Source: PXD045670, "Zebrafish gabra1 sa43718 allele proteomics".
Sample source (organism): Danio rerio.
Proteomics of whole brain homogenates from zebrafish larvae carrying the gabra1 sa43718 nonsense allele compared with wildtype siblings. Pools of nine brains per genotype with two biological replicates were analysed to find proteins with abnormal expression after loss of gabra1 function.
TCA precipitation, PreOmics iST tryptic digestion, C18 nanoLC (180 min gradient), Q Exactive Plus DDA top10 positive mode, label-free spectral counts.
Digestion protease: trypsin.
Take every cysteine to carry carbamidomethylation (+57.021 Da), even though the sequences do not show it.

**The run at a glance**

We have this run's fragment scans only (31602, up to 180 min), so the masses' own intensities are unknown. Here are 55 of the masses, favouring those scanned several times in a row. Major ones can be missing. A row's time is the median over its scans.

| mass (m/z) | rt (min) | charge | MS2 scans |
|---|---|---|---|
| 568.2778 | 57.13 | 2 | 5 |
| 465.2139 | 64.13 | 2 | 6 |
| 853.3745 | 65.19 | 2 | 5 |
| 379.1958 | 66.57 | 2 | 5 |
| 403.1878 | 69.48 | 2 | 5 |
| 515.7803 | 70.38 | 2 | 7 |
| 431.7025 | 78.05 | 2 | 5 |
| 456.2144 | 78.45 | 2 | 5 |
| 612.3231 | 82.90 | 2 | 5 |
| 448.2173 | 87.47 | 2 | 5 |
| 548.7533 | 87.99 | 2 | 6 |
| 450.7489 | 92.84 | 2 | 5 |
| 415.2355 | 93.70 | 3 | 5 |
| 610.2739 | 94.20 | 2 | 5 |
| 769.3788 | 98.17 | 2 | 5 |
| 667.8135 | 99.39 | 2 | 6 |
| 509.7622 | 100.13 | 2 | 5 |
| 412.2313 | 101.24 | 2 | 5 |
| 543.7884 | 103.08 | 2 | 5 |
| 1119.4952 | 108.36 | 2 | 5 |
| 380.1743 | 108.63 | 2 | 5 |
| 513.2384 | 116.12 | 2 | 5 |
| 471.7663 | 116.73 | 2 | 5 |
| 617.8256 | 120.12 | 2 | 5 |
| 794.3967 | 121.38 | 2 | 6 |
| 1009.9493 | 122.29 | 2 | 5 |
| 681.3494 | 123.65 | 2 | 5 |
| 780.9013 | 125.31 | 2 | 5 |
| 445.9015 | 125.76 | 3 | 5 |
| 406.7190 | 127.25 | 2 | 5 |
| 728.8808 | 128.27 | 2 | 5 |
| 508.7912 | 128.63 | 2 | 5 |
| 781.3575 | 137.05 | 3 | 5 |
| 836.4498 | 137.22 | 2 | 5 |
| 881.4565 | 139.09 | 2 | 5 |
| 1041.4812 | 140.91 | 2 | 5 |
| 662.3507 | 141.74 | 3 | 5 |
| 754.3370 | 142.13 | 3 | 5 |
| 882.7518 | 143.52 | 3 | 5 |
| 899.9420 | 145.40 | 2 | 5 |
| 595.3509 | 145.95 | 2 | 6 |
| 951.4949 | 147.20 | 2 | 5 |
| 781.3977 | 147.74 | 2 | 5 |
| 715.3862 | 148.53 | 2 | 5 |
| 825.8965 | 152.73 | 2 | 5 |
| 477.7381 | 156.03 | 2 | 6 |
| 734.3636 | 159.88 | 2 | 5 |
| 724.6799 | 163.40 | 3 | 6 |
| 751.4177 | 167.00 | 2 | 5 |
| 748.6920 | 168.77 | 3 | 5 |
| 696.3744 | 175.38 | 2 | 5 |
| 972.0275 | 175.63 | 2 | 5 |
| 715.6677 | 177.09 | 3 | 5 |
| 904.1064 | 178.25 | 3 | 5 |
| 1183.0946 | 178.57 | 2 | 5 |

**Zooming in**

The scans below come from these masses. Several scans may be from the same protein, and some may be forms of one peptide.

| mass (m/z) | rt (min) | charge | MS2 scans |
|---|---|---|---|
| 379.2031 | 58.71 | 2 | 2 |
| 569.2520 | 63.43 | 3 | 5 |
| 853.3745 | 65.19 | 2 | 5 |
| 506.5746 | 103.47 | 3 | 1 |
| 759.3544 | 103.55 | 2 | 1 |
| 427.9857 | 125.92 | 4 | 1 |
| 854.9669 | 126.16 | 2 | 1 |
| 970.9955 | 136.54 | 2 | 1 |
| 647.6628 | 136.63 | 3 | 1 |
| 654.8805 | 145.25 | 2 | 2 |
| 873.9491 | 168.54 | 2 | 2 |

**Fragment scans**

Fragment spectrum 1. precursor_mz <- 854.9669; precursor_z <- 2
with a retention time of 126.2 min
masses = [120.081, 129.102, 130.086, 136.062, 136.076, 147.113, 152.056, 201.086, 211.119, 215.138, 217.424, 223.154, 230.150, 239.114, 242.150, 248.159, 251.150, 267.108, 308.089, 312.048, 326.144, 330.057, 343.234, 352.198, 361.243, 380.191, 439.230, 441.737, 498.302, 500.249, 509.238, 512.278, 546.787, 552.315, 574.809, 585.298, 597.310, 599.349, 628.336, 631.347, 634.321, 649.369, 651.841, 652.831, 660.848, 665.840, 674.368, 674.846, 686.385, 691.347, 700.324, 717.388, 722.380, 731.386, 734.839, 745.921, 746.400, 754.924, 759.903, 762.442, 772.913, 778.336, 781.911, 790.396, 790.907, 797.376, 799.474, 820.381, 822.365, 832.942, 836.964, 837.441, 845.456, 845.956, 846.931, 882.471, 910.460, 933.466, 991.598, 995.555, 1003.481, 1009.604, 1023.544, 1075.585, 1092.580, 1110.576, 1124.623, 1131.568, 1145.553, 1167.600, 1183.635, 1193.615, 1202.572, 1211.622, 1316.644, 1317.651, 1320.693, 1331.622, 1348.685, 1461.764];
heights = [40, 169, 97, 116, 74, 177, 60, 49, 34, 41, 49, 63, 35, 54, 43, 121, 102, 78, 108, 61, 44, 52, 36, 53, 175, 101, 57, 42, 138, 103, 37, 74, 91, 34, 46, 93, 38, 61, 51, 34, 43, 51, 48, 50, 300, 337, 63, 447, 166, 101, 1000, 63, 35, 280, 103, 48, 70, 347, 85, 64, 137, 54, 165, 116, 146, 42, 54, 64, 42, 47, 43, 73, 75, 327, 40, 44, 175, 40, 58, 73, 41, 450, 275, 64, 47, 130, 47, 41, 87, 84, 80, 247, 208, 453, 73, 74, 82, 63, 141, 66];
ID: AELRDDPIISTHLTK [firm, 99%]
Marked peaks: {"700.324": "b6", "1211.622": "b11", "1009.604": "y9", "674.846": "b12++", "754.924": "y13++", "665.840": "b12-H2O++", "845.956": "precursor-H2O++", "731.386": "b13++", "1023.544": "b9", "1193.615": "b11-H2O", "147.113": "y1", "361.243": "y3", "910.460": "b8", "129.102": "y1-H2O", "686.385": "y6", "781.911": "b14++", "1348.685": "b12", "498.302": "y4", "772.913": "b14-H2O++", "1110.576": "b10", "248.159": "y2", "251.150": "int(HL)", "130.086": "y1-NH3", "585.298": "b5", "546.787": "b10-H2O++", "1320.693": "a12", "1183.635": "a11", "512.278": "b9++", "995.555": "a9", "1461.764": "b13", "223.154": "int(HL-CO)", "599.349": "y5", "991.598": "y9-H2O", "439.230": "int(ISTH)", "239.114": "int(TH)", "352.198": "int(THL)", "649.369": "int(PIISTH)", "201.086": "b2", "745.921": "y13-H2O++", "1124.623": "y10", "326.144": "int(STH)", "882.471": "a8", "797.376": "b7", "215.138": "int(LT)", "597.310": "b11-H2O++", "343.234": "y3-H2O", "722.380": "b13-H2O++", "230.150": "y2-H2O", "211.119": "int(TH-CO)"}
Probably co-isolated: IEHEGPDIEGPEGGFK, charge 2, m/z 855.90; its peaks: b3 380.191, y6 634.321, b7 778.336, y8 820.381, y9 933.466, y12 1202.572

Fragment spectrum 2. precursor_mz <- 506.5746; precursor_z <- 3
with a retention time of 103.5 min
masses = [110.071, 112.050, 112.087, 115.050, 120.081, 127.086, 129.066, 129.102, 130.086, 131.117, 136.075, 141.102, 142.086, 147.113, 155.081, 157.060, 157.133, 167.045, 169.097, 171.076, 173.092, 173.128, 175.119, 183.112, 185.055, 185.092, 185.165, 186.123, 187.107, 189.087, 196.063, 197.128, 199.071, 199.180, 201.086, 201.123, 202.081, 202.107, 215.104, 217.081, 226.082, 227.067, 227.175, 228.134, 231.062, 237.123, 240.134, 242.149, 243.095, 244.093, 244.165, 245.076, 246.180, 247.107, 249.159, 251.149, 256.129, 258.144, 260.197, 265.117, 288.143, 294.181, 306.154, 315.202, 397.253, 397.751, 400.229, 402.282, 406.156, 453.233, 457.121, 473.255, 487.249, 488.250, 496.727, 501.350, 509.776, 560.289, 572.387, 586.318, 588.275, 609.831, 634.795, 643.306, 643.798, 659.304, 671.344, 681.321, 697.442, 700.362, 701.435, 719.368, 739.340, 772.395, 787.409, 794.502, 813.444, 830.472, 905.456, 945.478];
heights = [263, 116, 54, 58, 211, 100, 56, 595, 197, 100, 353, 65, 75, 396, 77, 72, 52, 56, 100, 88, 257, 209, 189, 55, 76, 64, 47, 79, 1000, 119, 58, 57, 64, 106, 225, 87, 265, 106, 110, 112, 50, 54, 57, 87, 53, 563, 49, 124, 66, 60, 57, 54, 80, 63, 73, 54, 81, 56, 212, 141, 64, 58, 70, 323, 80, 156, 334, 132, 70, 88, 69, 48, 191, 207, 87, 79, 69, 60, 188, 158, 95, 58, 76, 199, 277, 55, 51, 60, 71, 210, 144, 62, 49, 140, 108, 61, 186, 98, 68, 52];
ID: DVQDDDEEAVRVK [firm, 99%]
Marked peaks: {"187.107": "a2", "129.102": "y1-H2O", "147.113": "y1", "643.798": "y11-NH3++", "643.306": "y11-H2O++", "130.086": "y1-NH3", "572.387": "y5", "813.444": "y7-NH3", "701.435": "y6", "402.282": "y3", "215.104": "b2", "830.472": "y7", "588.275": "y10++", "246.180": "y2", "501.350": "y4", "112.087": "R-NH3 immonium", "473.255": "y8++"}
Probably co-isolated: AELNVGDPAK, charge 2, m/z 507.27; its peaks: b2 201.086, y3 315.202, y5 487.249, y6 586.318, y7 700.362

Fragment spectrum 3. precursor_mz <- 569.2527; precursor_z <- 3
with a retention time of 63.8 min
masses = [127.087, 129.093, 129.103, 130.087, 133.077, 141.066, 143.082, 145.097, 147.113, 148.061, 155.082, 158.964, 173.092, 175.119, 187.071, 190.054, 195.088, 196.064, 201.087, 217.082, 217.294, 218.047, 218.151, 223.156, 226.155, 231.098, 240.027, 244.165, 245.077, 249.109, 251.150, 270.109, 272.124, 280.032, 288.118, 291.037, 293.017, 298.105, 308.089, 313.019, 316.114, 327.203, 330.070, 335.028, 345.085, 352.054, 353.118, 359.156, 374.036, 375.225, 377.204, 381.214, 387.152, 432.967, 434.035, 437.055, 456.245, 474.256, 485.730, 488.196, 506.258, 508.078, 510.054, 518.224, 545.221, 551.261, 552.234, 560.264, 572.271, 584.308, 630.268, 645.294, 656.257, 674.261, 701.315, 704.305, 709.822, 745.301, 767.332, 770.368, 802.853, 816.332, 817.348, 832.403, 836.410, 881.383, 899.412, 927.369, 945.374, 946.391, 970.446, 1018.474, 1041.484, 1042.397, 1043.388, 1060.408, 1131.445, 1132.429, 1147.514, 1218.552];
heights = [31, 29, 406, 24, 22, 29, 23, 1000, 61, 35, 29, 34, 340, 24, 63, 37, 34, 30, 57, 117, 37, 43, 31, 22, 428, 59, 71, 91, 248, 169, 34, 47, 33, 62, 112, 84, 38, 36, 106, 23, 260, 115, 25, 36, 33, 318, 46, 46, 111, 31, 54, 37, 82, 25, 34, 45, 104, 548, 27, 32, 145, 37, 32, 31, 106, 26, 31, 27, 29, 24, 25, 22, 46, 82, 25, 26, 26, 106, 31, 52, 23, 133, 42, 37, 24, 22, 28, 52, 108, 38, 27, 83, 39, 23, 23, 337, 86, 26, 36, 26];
ID: TADEAAEGEKDDPKTE [firm, 99%]
Marked peaks: {"145.097": "a2", "474.256": "y4", "173.092": "b2", "316.114": "int(ADE)", "249.109": "y2", "327.203": "int(PKT)", "288.118": "b3", "745.301": "b8", "456.245": "y4-H2O", "1018.474": "y9", "387.152": "int(ADEA)", "231.098": "y2-H2O", "377.204": "y3", "270.109": "b3-H2O", "359.156": "int(KDD)", "832.403": "y7", "298.105": "int(ADE-H2O)", "1147.514": "y10", "148.061": "y1", "272.124": "int(EAA)", "488.196": "b5", "767.332": "y14++", "155.082": "b2-H2O", "704.305": "y6", "709.822": "y13++", "1218.552": "y11", "701.315": "y13-NH3++", "802.853": "y15++", "645.294": "y12++"}

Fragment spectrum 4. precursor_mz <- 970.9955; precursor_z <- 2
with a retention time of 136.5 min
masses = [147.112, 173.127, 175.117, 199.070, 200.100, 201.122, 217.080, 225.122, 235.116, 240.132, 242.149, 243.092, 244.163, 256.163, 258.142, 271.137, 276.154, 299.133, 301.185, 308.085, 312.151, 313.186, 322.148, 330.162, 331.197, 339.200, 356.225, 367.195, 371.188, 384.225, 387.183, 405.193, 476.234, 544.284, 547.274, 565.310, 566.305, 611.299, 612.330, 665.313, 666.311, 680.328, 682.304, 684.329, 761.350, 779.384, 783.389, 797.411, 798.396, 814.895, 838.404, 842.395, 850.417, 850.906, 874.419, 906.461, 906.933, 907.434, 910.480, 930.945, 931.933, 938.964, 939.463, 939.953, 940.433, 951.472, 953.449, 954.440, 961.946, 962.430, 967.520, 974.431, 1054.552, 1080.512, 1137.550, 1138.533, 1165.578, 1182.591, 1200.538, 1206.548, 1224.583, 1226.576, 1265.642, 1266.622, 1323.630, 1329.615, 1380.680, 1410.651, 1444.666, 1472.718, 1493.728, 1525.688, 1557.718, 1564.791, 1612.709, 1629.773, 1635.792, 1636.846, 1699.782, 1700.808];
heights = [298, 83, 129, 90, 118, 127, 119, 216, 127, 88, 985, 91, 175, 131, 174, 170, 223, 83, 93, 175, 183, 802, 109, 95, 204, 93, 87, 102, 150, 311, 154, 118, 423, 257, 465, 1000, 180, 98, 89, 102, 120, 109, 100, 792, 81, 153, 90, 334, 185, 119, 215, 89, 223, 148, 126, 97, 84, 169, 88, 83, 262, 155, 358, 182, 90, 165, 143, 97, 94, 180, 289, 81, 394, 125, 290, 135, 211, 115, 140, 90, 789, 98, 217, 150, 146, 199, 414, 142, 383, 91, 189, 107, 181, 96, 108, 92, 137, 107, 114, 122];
ID: LQAALDM[+15.9949]QSGIIHAAEEK [firm, 99%]
Marked peaks: {"242.149": "b2", "313.186": "b3", "684.329": "y6", "547.274": "y5", "476.234": "y4", "1380.680": "y13-CH4SO", "1054.552": "y10", "1444.666": "y13", "797.411": "y7", "384.225": "b4", "147.112": "y1", "967.520": "y9", "276.154": "y2", "850.417": "y16++", "1265.642": "y12-CH4SO", "225.122": "b2-NH3", "1165.578": "y11-NH3", "258.142": "y2-H2O", "271.137": "int(QAA)", "387.183": "y3-H2O", "779.384": "y14++", "256.163": "int(AAL)", "666.311": "y6-H2O", "814.895": "y15++", "405.193": "y3", "1182.591": "y11", "367.195": "b4-NH3", "1564.791": "y15-CH4SO", "612.330": "b6"}
Probably co-isolated: ESLSDSVSGELSADPHSPK, charge 2, m/z 971.45; its peaks: b2 217.080, y2 244.163, y3 331.197, y5 565.310, y8 838.404, y11 1137.550, y12 1224.583

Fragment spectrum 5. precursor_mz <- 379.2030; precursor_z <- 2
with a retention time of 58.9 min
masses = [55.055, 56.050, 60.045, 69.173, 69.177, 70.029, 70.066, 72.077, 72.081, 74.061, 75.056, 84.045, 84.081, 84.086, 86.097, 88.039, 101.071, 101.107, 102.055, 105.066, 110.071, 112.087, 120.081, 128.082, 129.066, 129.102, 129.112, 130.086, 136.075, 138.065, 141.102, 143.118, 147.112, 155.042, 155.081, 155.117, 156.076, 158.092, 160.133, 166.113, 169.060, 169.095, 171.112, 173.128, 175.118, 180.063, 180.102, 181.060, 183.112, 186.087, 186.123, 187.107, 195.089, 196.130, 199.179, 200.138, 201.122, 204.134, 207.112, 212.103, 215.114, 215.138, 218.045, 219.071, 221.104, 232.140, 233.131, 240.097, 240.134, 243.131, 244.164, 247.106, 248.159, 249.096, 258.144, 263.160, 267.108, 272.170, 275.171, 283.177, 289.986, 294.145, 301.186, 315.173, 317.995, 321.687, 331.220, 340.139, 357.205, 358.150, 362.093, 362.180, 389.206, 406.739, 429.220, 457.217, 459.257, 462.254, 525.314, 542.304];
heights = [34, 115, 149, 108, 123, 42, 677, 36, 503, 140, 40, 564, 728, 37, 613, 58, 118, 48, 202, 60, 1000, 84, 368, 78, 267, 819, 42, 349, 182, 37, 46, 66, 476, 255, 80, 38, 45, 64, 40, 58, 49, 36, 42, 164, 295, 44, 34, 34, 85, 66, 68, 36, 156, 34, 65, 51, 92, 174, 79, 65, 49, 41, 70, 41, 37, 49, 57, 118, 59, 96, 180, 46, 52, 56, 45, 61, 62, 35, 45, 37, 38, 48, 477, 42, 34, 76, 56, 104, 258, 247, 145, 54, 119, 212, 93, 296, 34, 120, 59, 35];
ID: HGYVPGK [firm, 98%]
Marked peaks: {"110.071": "H immonium", "129.102": "y1-H2O", "84.081": "K-NH3 immonium", "70.066": "P immonium", "72.081": "V immonium", "301.186": "y3", "147.112": "y1", "130.086": "y1-NH3", "457.217": "b4", "358.150": "b3", "136.075": "Y immonium", "204.134": "y2", "195.089": "b2", "340.139": "b3-H2O", "429.220": "a4", "186.123": "y2-H2O", "101.107": "K immonium", "283.177": "y3-H2O", "187.107": "y2-NH3"}

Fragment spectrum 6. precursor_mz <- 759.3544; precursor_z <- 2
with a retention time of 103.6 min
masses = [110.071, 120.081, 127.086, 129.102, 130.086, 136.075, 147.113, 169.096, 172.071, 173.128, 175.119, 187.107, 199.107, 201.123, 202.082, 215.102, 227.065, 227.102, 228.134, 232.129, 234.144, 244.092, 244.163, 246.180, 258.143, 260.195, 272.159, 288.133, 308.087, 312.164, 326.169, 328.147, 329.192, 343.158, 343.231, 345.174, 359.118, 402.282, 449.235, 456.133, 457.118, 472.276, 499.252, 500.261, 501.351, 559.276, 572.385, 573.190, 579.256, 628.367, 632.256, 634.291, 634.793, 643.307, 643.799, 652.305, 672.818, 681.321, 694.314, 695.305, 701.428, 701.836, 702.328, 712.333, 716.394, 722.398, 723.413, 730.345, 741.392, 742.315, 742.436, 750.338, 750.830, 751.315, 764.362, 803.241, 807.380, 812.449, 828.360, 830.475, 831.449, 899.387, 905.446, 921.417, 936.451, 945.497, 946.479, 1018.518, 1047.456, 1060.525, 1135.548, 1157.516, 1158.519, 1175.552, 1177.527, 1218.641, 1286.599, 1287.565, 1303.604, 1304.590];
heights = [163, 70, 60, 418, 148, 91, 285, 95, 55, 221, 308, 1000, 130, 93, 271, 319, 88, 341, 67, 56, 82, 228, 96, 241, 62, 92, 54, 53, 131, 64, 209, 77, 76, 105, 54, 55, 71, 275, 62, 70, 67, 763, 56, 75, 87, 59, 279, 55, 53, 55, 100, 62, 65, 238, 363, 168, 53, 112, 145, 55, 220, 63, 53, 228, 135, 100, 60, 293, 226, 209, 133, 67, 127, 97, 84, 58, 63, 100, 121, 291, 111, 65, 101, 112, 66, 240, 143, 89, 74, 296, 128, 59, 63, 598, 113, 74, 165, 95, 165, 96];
Same neutral mass as scan 2, at another charge and at about the same time. The peaks in common include scan 2's b2, y1, y2, y3, y4, y5, y6 and y7.
ID: DVQDDDEEAVRVK [firm, 99%]
Marked peaks: {"187.107": "a2", "1175.552": "y10", "129.102": "y1-H2O", "643.799": "y11-NH3++", "215.102": "b2", "1060.525": "y9", "830.475": "y7", "147.113": "y1", "572.385": "y5", "402.282": "y3", "246.180": "y2", "945.497": "y8", "643.307": "y11-H2O++", "701.428": "y6", "652.305": "y11++", "1286.599": "y11-NH3", "1303.604": "y11", "130.086": "y1-NH3", "750.830": "precursor-NH3++", "343.158": "b3", "812.449": "y7-H2O", "501.351": "y4", "359.118": "int(QDD)", "750.338": "precursor-H2O++", "1158.519": "y10-NH3", "701.836": "y12++"}

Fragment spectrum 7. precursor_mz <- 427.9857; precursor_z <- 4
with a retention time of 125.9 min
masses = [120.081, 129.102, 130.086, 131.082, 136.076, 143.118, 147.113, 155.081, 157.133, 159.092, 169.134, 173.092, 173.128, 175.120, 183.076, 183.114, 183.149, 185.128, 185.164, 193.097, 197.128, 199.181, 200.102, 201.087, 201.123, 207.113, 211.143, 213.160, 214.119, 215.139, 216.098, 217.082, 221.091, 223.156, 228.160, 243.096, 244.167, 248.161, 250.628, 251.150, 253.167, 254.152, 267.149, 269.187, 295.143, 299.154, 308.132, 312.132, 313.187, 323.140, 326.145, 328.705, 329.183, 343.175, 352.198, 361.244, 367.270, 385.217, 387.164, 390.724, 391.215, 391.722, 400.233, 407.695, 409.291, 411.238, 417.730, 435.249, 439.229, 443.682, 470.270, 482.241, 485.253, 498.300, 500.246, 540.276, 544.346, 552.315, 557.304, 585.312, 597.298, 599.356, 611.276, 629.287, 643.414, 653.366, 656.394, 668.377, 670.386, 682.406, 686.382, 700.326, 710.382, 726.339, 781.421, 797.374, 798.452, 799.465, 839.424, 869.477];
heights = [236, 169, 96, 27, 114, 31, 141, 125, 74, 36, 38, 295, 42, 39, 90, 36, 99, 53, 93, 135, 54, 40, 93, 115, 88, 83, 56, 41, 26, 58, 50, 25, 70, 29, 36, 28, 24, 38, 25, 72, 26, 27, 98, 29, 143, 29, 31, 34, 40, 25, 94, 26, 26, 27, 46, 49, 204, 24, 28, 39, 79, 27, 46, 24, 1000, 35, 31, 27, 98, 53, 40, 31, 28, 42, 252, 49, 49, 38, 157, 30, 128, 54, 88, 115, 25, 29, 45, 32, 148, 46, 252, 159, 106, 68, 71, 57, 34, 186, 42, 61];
Same neutral mass as scan 1, at another charge and at about the same time. Shared peaks include scan 1's b6, b7, y1, y2, y3, y4, y5 and y6.
ID: AELRDDPIISTHLTK [firm, 99%]
Marked peaks: {"173.092": "a2", "500.246": "int(LRDD)", "686.382": "y6", "799.465": "y7", "129.102": "y1-H2O", "700.326": "b6", "147.113": "y1", "201.087": "b2", "439.229": "int(ISTH)", "130.086": "y1-NH3", "326.145": "int(STH)", "183.076": "b2-H2O", "797.374": "b7", "599.356": "y5", "361.244": "y3", "352.198": "int(THL)", "400.233": "y7++", "498.300": "y4", "470.270": "b4", "248.161": "y2", "668.377": "y6-H2O", "308.132": "int(STH-H2O)", "387.164": "int(RDD)", "391.722": "y7-NH3++", "385.217": "int(LRD)"}

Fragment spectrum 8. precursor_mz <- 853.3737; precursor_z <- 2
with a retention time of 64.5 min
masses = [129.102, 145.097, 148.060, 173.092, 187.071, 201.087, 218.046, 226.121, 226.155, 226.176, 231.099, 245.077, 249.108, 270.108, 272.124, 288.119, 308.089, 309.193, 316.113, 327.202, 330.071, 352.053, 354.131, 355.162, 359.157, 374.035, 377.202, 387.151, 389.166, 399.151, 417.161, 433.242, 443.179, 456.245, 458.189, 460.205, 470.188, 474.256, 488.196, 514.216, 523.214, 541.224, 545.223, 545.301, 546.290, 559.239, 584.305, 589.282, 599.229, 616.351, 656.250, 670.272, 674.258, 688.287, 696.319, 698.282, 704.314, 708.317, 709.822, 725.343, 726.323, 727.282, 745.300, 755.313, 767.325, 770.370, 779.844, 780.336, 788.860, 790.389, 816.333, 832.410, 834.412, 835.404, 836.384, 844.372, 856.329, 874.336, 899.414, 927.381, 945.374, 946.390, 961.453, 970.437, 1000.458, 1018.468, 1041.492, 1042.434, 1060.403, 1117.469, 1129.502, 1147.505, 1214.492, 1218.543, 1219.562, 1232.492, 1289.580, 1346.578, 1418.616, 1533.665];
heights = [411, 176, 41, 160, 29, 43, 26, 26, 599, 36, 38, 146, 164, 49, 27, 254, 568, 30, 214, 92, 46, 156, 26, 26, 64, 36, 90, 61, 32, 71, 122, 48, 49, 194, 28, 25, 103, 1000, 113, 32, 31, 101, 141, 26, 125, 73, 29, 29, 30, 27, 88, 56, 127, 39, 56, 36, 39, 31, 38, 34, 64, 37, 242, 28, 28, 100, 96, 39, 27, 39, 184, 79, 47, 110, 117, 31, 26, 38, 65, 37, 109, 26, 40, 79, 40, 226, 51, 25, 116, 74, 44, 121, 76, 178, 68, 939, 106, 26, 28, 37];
Same neutral mass as scan 3, at another charge. Recurring here: scan 3's y4, y6, y7, y9, y10, y11, y13++ and y14++.
ID: TADEAAEGEKDDPKTE [firm, 99%]
Marked peaks: {"474.256": "y4", "1232.492": "b12", "226.155": "int(PK)", "288.119": "b3", "745.300": "b8", "1018.468": "y9", "316.113": "int(ADE)", "456.245": "y4-H2O", "1218.543": "y11", "145.097": "a2", "249.108": "y2", "173.092": "b2", "245.077": "int(DE)", "417.161": "b4", "1147.505": "y10", "488.196": "b5", "1289.580": "y12", "470.188": "b5-H2O", "541.224": "b6-H2O", "779.844": "b15++", "327.202": "int(PKT)", "377.202": "y3", "832.410": "y7", "1214.492": "b12-H2O", "1117.469": "b11", "559.239": "b6", "399.151": "b4-H2O", "359.157": "int(KDD)", "387.151": "int(ADEA)", "670.272": "b7-H2O", "270.108": "b3-H2O", "1129.502": "y10-H2O", "201.087": "int(EA)", "148.060": "y1", "1000.458": "y9-H2O", "961.453": "y8", "704.314": "y6", "688.287": "b7", "709.822": "y13++", "231.099": "y2-H2O", "874.336": "b9", "1533.665": "y14", "727.282": "b8-H2O", "389.166": "a4", "844.372": "precursor-H2O++", "309.193": "int(PKT-H2O)", "589.282": "y5", "187.071": "int(AD)", "767.325": "y14++", "1418.616": "y13", "272.124": "int(EAA)", "856.329": "b9-H2O", "460.205": "a5"}

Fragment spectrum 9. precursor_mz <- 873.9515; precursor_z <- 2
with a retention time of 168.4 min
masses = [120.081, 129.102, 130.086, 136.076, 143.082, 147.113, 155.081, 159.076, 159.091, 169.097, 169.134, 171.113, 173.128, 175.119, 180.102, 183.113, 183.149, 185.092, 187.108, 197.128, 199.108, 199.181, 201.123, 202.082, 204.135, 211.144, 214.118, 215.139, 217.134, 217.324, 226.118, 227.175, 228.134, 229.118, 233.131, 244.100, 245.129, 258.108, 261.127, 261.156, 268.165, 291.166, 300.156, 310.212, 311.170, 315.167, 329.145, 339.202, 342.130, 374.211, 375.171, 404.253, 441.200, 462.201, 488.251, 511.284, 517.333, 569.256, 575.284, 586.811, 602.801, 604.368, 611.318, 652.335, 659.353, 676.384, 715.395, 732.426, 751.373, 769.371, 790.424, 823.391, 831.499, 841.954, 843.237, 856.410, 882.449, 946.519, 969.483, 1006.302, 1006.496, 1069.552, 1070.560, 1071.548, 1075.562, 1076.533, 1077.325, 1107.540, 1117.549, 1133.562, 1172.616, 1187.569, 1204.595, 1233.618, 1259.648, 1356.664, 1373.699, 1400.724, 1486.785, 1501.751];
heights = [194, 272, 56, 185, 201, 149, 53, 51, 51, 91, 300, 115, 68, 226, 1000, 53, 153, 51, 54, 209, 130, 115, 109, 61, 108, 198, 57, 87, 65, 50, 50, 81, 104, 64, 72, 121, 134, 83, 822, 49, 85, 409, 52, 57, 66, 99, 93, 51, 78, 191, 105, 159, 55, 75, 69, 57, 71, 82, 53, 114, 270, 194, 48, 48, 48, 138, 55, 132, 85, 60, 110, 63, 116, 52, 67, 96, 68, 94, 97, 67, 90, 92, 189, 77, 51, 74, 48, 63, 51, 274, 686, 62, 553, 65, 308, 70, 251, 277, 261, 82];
ID: IM[+15.9949]LNSPEDVQSLISGK [firm, 99%]
Marked peaks: {"261.127": "b2", "1172.616": "y11", "291.166": "y3", "1259.648": "y12", "129.102": "y1-H2O", "1486.785": "y14", "1373.699": "y13", "197.128": "b2-CH4SO", "604.368": "y6", "374.211": "b3", "404.253": "y4", "147.113": "y1", "732.426": "y7", "831.499": "y8", "586.811": "y11++", "204.135": "y2", "375.171": "int(M[+15.9949]LN)", "315.167": "int(LNS)", "946.519": "y9", "569.256": "int(PEDVQ)", "342.130": "int(PED)", "462.201": "int(M[+15.9949]LNS)", "233.131": "a2", "517.333": "y5", "1356.664": "y13-NH3", "488.251": "b4", "310.212": "b3-CH4SO", "511.284": "b5-CH4SO", "130.086": "y1-NH3", "715.395": "y7-NH3", "441.200": "int(PEDV)", "187.108": "y2-NH3", "575.284": "b5", "841.954": "precursor-CH4SO++", "1075.562": "y10"}

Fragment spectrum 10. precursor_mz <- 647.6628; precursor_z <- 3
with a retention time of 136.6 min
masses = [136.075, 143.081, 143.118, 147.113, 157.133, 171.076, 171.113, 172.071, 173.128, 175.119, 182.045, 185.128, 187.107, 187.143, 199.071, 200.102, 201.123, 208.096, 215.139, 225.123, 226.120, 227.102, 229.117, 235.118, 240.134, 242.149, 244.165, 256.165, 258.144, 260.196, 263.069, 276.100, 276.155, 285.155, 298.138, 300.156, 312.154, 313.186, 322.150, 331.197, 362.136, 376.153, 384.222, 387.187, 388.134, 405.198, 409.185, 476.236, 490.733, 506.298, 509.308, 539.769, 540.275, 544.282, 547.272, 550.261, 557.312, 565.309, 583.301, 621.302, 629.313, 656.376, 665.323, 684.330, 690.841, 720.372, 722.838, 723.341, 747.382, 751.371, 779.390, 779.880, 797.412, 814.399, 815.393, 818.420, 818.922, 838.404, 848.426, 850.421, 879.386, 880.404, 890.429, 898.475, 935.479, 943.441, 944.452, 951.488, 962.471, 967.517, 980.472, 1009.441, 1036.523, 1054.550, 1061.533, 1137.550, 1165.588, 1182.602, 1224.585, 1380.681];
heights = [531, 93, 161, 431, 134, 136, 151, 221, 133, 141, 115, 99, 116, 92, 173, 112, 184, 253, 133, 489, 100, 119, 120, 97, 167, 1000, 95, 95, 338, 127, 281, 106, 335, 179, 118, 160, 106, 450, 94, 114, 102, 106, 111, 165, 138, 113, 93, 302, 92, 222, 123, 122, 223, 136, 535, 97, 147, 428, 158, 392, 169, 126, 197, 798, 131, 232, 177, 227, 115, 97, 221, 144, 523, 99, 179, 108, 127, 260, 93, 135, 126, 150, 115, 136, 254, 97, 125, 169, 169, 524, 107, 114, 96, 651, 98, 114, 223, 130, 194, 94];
Same neutral mass as scan 4, at another charge and at about the same time. Recurring here: that scan's y5, y6, y7, y9, y10, y11, y14++ and y16++.
ID: LQAALDM[+15.9949]QSGIIHAAEEK [firm, 99%]
Marked peaks: {"242.149": "b2", "684.330": "y6", "1054.550": "y10", "547.272": "y5", "967.517": "y9", "797.412": "y7", "225.123": "b2-NH3", "313.186": "b3", "147.113": "y1", "258.144": "y2-H2O", "276.155": "y2", "476.236": "y4", "263.069": "int(DM[+15.9949])", "723.341": "y13++ 13C", "1165.588": "y11-NH3", "779.390": "y14++", "665.323": "y12++", "201.123": "int(LD-CO)", "722.838": "y13++", "387.187": "y3-H2O", "143.118": "int(GI-CO)", "300.156": "int(ALD)", "583.301": "y11-NH3++", "171.113": "int(GI)", "850.421": "y16++", "157.133": "int(AL-CO)", "690.841": "y13-CH4SO++", "1182.602": "y11", "818.922": "y16-CH4SO++ 13C", "229.117": "int(LD)", "747.382": "y14-CH4SO++", "405.198": "y3", "200.102": "int(QA)", "384.222": "b4", "818.420": "y16-CH4SO++", "276.100": "int(M[+15.9949]Q)", "376.153": "int(LDM[+15.9949])", "185.128": "int(AL)", "256.165": "int(AAL)", "1380.681": "y13-CH4SO", "409.185": "int(HAAE)", "143.081": "int(AA)"}

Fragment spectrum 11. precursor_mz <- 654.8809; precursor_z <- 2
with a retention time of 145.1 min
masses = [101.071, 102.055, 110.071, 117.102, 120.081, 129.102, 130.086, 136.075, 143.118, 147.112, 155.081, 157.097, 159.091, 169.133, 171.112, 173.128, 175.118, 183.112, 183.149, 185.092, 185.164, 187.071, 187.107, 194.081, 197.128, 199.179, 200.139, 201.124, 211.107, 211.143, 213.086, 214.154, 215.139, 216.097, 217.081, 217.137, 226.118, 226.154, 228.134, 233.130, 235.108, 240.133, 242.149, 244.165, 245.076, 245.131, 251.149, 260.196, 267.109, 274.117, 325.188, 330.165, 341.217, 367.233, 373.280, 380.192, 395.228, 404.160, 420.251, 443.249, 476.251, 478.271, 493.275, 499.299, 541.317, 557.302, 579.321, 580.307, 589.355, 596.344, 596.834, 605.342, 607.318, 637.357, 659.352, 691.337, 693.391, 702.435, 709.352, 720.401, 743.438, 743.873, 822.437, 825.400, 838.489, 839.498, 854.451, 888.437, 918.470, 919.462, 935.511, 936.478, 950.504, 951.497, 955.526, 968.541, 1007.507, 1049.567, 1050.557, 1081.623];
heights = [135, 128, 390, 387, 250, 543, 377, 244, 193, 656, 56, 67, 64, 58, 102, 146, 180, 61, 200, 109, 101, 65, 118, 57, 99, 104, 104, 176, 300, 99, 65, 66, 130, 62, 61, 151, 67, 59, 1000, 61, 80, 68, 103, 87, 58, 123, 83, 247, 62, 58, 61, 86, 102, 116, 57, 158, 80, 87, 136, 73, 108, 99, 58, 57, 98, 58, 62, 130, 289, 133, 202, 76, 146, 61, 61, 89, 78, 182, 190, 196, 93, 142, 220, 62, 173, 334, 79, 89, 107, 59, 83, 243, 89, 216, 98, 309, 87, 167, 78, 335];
ID: VQIEHISELIK [firm, 99%]
Marked peaks: {"228.134": "b2", "147.112": "y1", "129.102": "y1-H2O", "110.071": "H immonium", "130.086": "y1-NH3", "1081.623": "y9", "839.498": "y7", "968.541": "y8", "211.107": "b2-NH3", "589.355": "y5", "260.196": "y2", "936.478": "b8", "596.834": "y10-NH3++", "720.401": "b6", "702.435": "y6", "201.124": "int(IS)", "1049.567": "b9", "380.192": "int(IEH)", "173.128": "int(IS-CO)", "607.318": "b5", "420.251": "y7++", "101.071": "Q immonium", "596.344": "y10-H2O++", "102.055": "E immonium", "918.470": "b8-H2O", "200.139": "a2", "242.149": "int(QI)", "341.217": "b3", "541.317": "y9++", "330.165": "int(ISE)", "251.149": "int(HI)", "605.342": "y10++", "443.249": "int(ISEL)", "214.154": "int(QI-CO)", "267.109": "int(EH)", "579.321": "a5", "183.112": "int(IS-H2O)", "217.081": "int(SE)", "493.275": "int(IEHI)", "373.280": "y3"}

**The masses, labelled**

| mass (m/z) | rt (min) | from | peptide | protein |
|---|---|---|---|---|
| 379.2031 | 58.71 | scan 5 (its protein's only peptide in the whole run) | HGYVPGK | coro1cb (rests on one peptide) |
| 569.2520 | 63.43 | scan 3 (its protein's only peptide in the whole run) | TADEAAEGEKDDPKTE | hmgn7 (rests on one peptide) |
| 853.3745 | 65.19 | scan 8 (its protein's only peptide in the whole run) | TADEAAEGEKDDPKTE | hmgn7 (rests on one peptide) |
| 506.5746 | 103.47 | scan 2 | DVQDDDEEAVRVK | psmd11a |
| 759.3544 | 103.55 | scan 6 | DVQDDDEEAVRVK | psmd11a |
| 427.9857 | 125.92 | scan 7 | AELRDDPIISTHLTK | psmd11a |
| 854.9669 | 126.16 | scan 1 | AELRDDPIISTHLTK | psmd11a |
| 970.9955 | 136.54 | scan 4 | LQAALDM[+15.9949]QSGIIHAAEEK | psmd11a (or a close relative) |
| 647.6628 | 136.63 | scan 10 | LQAALDM[+15.9949]QSGIIHAAEEK | psmd11a (or a close relative) |
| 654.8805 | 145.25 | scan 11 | VQIEHISELIK | psmd11a |
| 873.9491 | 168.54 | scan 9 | IM[+15.9949]LNSPEDVQSLISGK | psmd11a |

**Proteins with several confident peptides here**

- Scans 1, 2, 4, 6, 7, 9, 10 and 11: 5 peptides of 26S proteasome non-ATPase regulatory subunit 11A (psmd11a, F6P3G4). These scans cover residues 33-45, 205-222, 258-273, 310-324 and 344-354 of its 421 residues. 1 of the peptides could also come from a close relative.